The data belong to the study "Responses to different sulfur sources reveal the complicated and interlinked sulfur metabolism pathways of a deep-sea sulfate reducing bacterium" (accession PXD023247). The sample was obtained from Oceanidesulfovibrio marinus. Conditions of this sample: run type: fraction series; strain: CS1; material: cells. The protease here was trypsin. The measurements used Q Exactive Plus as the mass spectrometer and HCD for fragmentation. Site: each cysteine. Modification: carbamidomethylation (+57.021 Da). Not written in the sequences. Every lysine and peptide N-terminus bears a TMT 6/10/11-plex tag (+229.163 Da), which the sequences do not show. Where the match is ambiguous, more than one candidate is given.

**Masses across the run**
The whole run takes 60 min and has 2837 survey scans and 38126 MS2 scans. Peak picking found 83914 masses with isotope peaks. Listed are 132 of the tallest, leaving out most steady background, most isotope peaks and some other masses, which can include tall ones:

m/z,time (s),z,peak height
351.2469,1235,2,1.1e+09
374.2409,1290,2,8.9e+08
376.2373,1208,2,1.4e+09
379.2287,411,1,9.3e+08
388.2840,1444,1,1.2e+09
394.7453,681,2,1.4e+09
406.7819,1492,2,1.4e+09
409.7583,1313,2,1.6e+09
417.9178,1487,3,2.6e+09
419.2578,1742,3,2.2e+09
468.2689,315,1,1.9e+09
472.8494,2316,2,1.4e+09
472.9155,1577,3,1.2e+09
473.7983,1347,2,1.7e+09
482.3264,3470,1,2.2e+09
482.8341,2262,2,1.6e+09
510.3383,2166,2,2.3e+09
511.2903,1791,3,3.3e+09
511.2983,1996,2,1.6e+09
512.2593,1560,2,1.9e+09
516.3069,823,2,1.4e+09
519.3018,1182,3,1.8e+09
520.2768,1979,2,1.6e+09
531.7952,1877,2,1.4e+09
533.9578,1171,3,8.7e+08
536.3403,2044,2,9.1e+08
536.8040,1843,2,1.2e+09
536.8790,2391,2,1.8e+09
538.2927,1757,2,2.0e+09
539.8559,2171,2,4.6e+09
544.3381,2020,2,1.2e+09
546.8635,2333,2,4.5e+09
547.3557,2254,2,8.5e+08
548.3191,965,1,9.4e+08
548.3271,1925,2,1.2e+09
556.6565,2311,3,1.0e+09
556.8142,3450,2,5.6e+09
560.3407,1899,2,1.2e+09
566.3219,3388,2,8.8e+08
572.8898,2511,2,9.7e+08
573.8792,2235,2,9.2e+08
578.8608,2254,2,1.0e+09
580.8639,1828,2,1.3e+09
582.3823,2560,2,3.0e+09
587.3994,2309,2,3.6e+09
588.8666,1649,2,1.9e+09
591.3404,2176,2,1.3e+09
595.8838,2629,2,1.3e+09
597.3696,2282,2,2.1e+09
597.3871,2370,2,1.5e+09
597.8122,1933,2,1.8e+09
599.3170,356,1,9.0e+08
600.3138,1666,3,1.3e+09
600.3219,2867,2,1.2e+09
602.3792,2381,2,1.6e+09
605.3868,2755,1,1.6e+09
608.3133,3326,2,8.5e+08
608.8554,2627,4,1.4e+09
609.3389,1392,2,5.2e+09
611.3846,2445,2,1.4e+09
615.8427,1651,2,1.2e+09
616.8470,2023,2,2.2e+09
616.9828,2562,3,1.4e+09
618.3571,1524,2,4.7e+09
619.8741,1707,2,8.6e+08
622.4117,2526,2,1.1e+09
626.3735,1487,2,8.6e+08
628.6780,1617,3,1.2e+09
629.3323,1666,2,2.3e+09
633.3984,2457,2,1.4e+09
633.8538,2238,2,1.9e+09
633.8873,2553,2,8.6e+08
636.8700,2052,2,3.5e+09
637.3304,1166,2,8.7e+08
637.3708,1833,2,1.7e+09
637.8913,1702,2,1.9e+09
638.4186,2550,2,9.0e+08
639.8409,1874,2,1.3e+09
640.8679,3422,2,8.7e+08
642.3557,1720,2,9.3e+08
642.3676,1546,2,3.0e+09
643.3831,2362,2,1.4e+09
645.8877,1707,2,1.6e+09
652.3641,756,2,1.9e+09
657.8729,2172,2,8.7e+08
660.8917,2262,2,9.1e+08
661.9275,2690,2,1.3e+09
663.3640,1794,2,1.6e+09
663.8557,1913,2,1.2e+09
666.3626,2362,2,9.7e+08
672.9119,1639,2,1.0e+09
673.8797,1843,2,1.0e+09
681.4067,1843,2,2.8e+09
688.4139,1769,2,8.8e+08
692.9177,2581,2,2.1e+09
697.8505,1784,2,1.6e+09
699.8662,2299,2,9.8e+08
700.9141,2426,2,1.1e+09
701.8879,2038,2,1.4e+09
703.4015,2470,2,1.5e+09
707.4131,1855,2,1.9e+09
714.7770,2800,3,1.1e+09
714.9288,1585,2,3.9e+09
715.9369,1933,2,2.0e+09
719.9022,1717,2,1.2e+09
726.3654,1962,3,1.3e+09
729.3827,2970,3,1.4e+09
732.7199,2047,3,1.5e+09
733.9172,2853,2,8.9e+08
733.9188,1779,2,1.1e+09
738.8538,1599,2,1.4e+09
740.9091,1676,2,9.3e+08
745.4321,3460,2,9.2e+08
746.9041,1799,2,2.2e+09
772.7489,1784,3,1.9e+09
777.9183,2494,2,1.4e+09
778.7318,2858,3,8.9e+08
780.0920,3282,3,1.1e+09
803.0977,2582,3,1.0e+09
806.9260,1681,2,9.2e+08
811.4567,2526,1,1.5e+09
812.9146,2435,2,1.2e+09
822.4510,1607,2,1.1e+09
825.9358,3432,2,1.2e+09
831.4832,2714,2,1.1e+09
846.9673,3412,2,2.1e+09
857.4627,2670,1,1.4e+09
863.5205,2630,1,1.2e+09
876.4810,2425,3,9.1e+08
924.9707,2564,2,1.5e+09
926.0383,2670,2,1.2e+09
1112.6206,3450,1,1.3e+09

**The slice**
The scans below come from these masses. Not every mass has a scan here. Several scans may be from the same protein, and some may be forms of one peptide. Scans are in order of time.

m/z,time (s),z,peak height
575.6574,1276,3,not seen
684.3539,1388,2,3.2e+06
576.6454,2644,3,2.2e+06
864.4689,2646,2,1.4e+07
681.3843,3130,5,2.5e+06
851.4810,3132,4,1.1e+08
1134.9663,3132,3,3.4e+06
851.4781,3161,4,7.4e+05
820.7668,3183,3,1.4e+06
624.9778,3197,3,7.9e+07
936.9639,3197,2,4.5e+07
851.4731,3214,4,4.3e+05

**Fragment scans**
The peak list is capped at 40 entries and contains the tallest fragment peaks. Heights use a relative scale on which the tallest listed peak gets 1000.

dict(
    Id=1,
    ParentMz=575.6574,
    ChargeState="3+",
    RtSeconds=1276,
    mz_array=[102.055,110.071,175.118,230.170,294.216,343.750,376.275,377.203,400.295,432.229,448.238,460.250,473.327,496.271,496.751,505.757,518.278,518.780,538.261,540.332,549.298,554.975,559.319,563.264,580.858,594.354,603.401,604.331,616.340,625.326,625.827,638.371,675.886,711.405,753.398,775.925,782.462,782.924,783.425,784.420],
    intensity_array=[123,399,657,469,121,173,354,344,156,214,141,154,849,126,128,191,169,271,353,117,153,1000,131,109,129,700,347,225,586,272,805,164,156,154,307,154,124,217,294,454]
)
Explained peaks: 102.055 [immonium E], 175.118 [y1], 230.170 [tag ion], 294.216 [b1^2], 343.750 [b2^2], 400.295 [b3^2], 538.261 [y4], 594.354 [b7^2], 675.886 [b8^2], 711.405 [b9^2], 775.925 [b10^2]
Candidate: KVLSEGDYAER
Reliability: very high
Protein: sulfate adenylyltransferase (sat, A0A6P1ZKR7)

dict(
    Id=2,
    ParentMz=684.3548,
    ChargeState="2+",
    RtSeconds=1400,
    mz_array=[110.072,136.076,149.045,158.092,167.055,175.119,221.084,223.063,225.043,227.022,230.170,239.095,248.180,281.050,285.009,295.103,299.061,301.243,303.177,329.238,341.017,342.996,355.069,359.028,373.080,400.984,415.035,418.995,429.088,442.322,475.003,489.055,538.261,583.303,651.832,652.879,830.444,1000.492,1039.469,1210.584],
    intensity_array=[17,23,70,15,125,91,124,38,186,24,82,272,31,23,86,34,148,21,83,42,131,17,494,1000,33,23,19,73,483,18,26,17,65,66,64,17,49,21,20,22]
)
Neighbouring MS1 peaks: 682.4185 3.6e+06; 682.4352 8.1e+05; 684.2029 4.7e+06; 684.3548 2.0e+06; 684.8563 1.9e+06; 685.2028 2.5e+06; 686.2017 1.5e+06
Explained peaks: 136.076 [immonium Y], 158.092 [y1-NH3], 175.119 [y1], 230.170 [tag ion], 301.243 [a1], 329.238 [b1], 442.322 [b2], 538.261 [y4], 830.444 [b6], 1039.469 [y9]
Candidate: VLSEGDYAER
Reliability: high
Protein: sulfate adenylyltransferase (sat, A0A6P1ZKR7)

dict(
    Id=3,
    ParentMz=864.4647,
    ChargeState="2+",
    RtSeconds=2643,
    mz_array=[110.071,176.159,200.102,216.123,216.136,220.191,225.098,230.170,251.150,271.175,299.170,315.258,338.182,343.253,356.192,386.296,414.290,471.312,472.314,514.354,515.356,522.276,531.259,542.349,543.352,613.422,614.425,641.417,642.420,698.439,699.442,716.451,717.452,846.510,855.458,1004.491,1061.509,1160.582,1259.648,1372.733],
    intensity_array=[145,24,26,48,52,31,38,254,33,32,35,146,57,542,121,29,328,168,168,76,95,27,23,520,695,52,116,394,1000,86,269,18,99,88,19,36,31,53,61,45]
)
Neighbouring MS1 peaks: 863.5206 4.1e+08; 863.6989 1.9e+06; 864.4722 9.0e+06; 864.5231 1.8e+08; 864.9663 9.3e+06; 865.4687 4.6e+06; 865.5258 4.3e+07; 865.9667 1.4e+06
Explained peaks: 110.071 [immonium H], 230.170 [tag ion], 315.258 [a1], 338.182 [y3-H2O], 343.253 [b1], 356.192 [y3], 855.458 [p-H2O^2], 1004.491 [b7], 1061.509 [b8], 1160.582 [b9], 1259.648 [b10], 1372.733 [b11]
Candidate: LGVETCDGVVIHSL
Reliability: high
Protein: sulfate adenylyltransferase (sat, A0A6P1ZKR7)

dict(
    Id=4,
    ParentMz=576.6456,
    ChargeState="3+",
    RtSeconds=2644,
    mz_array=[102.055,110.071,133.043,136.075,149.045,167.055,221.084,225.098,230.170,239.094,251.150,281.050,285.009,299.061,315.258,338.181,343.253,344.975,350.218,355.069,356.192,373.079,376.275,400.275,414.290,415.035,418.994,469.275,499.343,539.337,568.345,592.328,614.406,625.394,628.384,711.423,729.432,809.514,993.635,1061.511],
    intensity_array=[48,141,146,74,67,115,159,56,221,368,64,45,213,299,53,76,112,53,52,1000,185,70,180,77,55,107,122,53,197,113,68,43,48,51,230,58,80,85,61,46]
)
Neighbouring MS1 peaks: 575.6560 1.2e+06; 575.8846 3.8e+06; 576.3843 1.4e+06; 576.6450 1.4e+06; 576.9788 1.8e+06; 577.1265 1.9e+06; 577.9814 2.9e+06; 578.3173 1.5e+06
The same neutral mass as scan 3, in a different charge state and at about the same time. Shared peaks include that scan's b1, b8 and y3.
Explained peaks: 102.055 [immonium E], 110.071 [immonium H], 133.043 [immonium C(cam)], 230.170 [tag ion], 315.258 [a1], 338.181 [y3-H2O], 343.253 [b1], 350.218 [VIH internal], 356.192 [y3], 400.275 [b2], 469.275 [y4], 499.343 [b3], 568.345 [y5], 628.384 [b4], 711.423 [b5-H2O], 729.432 [b5], 1061.511 [b8]
Candidate: LGVETCDGVVIHSL
Reliability: very high
Protein: sulfate adenylyltransferase (sat, A0A6P1ZKR7)

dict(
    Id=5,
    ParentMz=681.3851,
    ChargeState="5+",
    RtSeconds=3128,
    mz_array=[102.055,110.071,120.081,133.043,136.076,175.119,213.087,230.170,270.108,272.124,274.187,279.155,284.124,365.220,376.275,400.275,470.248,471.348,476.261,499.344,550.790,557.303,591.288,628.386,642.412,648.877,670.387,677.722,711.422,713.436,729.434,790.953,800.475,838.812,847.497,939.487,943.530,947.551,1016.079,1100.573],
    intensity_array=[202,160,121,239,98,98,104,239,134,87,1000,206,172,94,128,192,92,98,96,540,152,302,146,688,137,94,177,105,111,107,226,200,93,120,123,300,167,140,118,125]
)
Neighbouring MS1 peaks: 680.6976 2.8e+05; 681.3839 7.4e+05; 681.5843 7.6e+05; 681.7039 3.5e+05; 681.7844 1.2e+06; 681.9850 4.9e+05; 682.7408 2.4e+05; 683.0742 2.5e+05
Relative to scan 4, this peptide measures about 1674.97 Da heavier. Recurring here: scan 4's b2, b3, b4 and b5.
Explained peaks: 102.055 [immonium E], 110.071 [immonium H], 133.043 [immonium C(cam)], 175.119 [y1], 230.170 [tag ion], 270.108 [PGD internal], 272.124 [DGV internal], 274.187 [y2], 279.155 [y5^2], 284.124 [PAD internal], 400.275 [b2], 470.248 [y9^2], 471.348 [a3], 499.344 [b3], 557.303 [y5], 628.386 [b4], 642.412 [GNLK internal], 648.877 [y10^2], 670.387 [y6], 677.722 [y17^3], 711.422 [b5-H2O], 729.434 [b5], 790.953 [y13^2], 800.475 [y21^3], 838.812 [y22^3], 847.497 [y14^2], 939.487 [y9], 947.551 [y16^2], 1016.079 [y17^2]
Candidate: LGVETCDGVVIHSLIGNLKPGDIPADVR
Reliability: very high
Protein: sulfate adenylyltransferase (sat, A0A6P1ZKR7)

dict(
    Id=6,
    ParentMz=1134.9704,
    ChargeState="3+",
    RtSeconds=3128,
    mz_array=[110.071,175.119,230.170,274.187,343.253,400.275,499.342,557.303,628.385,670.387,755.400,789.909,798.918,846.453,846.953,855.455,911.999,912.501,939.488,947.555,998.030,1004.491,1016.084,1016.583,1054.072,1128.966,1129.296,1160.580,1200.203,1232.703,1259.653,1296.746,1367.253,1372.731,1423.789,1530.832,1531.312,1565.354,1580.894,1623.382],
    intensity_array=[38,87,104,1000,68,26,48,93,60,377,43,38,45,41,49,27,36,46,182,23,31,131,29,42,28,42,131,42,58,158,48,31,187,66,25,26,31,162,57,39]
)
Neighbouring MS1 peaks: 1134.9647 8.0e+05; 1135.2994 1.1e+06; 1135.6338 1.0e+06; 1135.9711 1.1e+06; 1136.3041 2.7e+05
Same neutral mass as scan 5, at another charge and at about the same time. The peaks in common include that scan's b4, y1, y2, y5, y6, y9, y16^2 and y17^2.
Explained peaks: 110.071 [immonium H], 175.119 [y1], 230.170 [tag ion], 274.187 [y2], 343.253 [b1], 400.275 [b2], 499.342 [b3], 557.303 [y5], 628.385 [b4], 670.387 [y6], 755.400 [b12^2], 789.909 [b13-H2O^2], 798.918 [b13^2], 846.453 [b14-H2O^2], 846.953 [b14-H2O^2+i], 855.455 [b14^2], 911.999 [b15^2], 912.501 [b15^2+i], 939.488 [y9], 947.555 [y16^2], 1004.491 [b7], 1016.084 [y17^2], 1016.583 [y17^2+i], 1054.072 [b18^2], 1128.966 [p-H2O^3], 1129.296 [p-NH3^3], 1160.580 [b9], 1200.203 [y21^2], 1232.703 [b19^2], 1259.653 [b10], 1296.746 [y10], 1367.253 [b22^2], 1372.731 [b11], 1423.789 [b23^2], 1530.832 [y27^2], 1565.354 [b26^2], 1580.894 [y13]
Candidate: LGVETCDGVVIHSLIGNLKPGDIPADVR
Reliability: very high
Protein: sulfate adenylyltransferase (sat, A0A6P1ZKR7)

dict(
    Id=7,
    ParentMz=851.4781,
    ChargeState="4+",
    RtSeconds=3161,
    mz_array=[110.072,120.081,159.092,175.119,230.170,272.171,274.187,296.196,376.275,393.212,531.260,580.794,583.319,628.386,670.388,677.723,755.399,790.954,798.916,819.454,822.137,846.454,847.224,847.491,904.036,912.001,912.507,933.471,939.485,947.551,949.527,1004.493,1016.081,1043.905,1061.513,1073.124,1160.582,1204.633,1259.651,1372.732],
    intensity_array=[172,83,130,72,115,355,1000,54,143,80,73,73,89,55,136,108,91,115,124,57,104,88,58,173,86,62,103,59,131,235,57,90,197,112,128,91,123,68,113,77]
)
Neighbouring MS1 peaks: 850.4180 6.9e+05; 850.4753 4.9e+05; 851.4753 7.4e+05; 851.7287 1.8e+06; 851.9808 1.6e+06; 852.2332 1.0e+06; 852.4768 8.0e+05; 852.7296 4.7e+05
Same neutral mass as scan 5, at another charge. The peaks in common include that scan's y2, y6, y9, y13^2, y14^2, y16^2, y17^2 and y17^3.
Explained peaks: 110.072 [immonium H], 175.119 [y1], 230.170 [tag ion], 274.187 [y2], 393.212 [y7^2], 628.386 [b4], 670.388 [y6], 677.723 [y17^3], 755.399 [b12^2], 790.954 [y13^2], 798.916 [b13^2], 822.137 [b19^3], 846.454 [b14-H2O^2], 847.224 [p-NH3^4], 847.491 [y14^2], 904.036 [y15^2], 912.001 [b15^2], 912.507 [b15^2+i], 939.485 [y9], 947.551 [y16^2], 949.527 [b23^3], 1004.493 [b7], 1016.081 [y17^2], 1043.905 [b26^3], 1061.513 [b8], 1160.582 [b9], 1259.651 [b10], 1372.732 [b11]
Candidate: LGVETCDGVVIHSLIGNLKPGDIPADVR
Reliability: very high
Protein: sulfate adenylyltransferase (sat, A0A6P1ZKR7)

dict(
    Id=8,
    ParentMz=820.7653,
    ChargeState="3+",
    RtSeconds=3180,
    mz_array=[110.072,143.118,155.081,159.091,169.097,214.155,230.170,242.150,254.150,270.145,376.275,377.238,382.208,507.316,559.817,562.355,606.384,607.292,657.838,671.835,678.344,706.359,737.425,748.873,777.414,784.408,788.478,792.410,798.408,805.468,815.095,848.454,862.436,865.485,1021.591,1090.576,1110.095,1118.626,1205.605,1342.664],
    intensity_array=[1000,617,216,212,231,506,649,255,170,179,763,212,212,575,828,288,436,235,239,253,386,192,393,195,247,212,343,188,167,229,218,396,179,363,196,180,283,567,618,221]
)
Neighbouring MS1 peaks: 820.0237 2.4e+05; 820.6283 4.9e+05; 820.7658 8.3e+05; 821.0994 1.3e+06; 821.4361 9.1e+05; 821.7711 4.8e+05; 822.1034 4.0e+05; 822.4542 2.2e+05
Explained peaks: 110.072 [immonium H], 155.081 [PG internal], 159.091 [immonium W], 230.170 [tag ion], 254.150 [PGV internal], 376.275 [y1], 377.238 [b1], 382.208 [PGVQ internal], 507.316 [y2], 559.817 [y8^2], 606.384 [y3], 671.835 [b9^2], 678.344 [b3], 737.425 [y4], 748.873 [b11^2], 777.414 [b4], 798.408 [b12^2], 815.095 [p-NH3^3], 848.454 [b5], 862.436 [b13^2], 865.485 [y5], 1090.576 [b7], 1118.626 [y8], 1205.605 [b8], 1342.664 [b9]
Candidate: FWDVALEDHPGVQMVMK
Reliability: very high
Protein: sulfate adenylyltransferase (sat, A0A6P1ZKR7)

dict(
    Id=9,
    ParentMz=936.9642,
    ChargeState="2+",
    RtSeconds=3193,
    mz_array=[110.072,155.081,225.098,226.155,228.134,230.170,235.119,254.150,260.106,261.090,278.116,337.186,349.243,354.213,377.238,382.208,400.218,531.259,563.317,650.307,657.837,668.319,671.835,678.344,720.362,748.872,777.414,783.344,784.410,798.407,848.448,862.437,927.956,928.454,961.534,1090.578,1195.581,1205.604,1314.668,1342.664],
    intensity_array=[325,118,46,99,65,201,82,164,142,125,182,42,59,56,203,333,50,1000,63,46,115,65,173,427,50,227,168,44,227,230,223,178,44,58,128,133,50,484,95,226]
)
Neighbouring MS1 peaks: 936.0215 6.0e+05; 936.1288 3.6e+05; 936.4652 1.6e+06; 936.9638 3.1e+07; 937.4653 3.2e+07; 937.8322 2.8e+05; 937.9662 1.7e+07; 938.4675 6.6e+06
Compared with scan 8, this peptide measures about 587.36 Da lighter. Shared peaks include scan 8's b5, b7, b8, b9, b9^2, b11^2, b12^2 and b13^2. Moved by the same mass: that scan's y5 to 278.116 (y2 here), y8 to 531.259 (y5 here).
Explained peaks: 110.072 [immonium H], 155.081 [PG internal], 228.134 [VQ internal], 230.170 [tag ion], 235.119 [HP internal], 254.150 [PGV internal], 260.106 [y2-H2O], 261.090 [y2-NH3], 278.116 [y2], 349.243 [a1], 377.238 [b1], 382.208 [PGVQ internal], 531.259 [y5], 563.317 [b2], 668.319 [y6], 671.835 [b9^2], 678.344 [b3], 720.362 [b10^2], 748.872 [b11^2], 777.414 [b4], 783.344 [y7], 798.407 [b12^2], 848.448 [b5], 862.437 [b13^2], 927.956 [p-H2O^2], 928.454 [p-NH3^2], 961.534 [b6], 1090.578 [b7], 1195.581 [y11], 1205.604 [b8], 1314.668 [a9], 1342.664 [b9]
Candidate: FWDVALEDHPGVQM
Reliability: very high
Protein: sulfate adenylyltransferase (sat, A0A6P1ZKR7)

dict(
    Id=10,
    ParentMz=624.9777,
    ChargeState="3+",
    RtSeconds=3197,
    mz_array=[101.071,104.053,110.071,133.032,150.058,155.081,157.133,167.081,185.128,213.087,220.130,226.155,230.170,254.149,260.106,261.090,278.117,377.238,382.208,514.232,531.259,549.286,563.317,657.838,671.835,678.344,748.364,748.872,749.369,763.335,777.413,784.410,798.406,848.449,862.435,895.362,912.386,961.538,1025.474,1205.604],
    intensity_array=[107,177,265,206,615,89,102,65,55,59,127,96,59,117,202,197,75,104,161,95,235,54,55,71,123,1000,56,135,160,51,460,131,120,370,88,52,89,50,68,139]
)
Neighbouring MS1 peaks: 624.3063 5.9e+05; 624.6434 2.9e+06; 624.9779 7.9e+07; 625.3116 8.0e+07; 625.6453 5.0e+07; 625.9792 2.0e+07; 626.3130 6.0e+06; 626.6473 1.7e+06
Same neutral mass as scan 9, at another charge and at about the same time. Shared peaks include that scan's b6, b8, b9^2, b11^2, b12^2, b13^2, y2 and y5.
Explained peaks: 101.071 [immonium Q], 104.053 [immonium M], 110.071 [immonium H], 150.058 [y1], 155.081 [PG internal], 157.133 [AL-CO internal], 185.128 [AL internal], 230.170 [tag ion], 254.149 [PGV internal], 260.106 [y2-H2O], 261.090 [y2-NH3], 278.117 [y2], 377.238 [b1], 382.208 [PGVQ internal], 514.232 [y5-NH3], 531.259 [y5], 563.317 [b2], 671.835 [b9^2], 678.344 [b3], 748.872 [b11^2], 749.369 [b11^2+i], 777.413 [b4], 798.406 [b12^2], 848.449 [b5], 862.435 [b13^2], 895.362 [y8-NH3], 912.386 [y8], 961.538 [b6], 1025.474 [y9], 1205.604 [b8]
Candidate: FWDVALEDHPGVQM
Reliability: very high
Protein: sulfate adenylyltransferase (sat, A0A6P1ZKR7)

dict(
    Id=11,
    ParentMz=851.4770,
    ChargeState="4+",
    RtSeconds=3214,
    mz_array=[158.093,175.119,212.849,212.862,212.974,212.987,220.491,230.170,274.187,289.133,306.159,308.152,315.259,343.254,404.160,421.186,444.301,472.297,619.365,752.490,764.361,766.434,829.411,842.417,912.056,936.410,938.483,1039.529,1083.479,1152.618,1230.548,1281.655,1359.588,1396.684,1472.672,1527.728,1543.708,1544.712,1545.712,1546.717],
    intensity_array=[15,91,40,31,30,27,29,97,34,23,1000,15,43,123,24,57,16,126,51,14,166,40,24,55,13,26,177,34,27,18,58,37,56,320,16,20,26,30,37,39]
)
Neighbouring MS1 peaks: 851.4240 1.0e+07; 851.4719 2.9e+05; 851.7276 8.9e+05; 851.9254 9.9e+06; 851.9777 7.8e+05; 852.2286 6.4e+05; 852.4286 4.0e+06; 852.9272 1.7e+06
The same neutral mass as scan 6, at another charge. Shared peaks include that scan's b1, y1 and y2.
Explained peaks: 158.093 [y1-NH3], 175.119 [y1], 230.170 [tag ion], 274.187 [y2], 315.259 [a1], 343.254 [b1]
Candidate: LGVETCDGVVIHSLIGNLKPGDIPADVR
Reliability: low
Protein: sulfate adenylyltransferase (sat, A0A6P1ZKR7), if the peptide is right

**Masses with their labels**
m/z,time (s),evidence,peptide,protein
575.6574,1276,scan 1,KVLSEGDYAER,sat
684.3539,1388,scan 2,VLSEGDYAER,sat
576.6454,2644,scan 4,LGVETCDGVVIHSL,sat
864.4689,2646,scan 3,LGVETCDGVVIHSL,sat
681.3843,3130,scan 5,LGVETCDGVVIHSLIGNLKPGDIPADVR,sat
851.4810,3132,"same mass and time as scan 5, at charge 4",LGVETCDGVVIHSLIGNLKPGDIPADVR,sat
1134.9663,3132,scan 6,LGVETCDGVVIHSLIGNLKPGDIPADVR,sat
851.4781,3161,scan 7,LGVETCDGVVIHSLIGNLKPGDIPADVR,sat
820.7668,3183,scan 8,FWDVALEDHPGVQMVMK,sat
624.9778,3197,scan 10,FWDVALEDHPGVQM,sat
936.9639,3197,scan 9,FWDVALEDHPGVQM,sat
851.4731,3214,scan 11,LGVETCDGVVIHSLIGNLKPGDIPADVR (uncertain),"sat, if the peptide is right"

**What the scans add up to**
- Scans 1, 2, 3, 4, 5, 6, 7, 8, 9 and 10: 6 peptides of sulfate adenylyltransferase (sat, A0A6P1ZKR7). These scans cover residues 144-160, 171-181 and 223-250 of its 428 residues. Scan 11 may belong here too.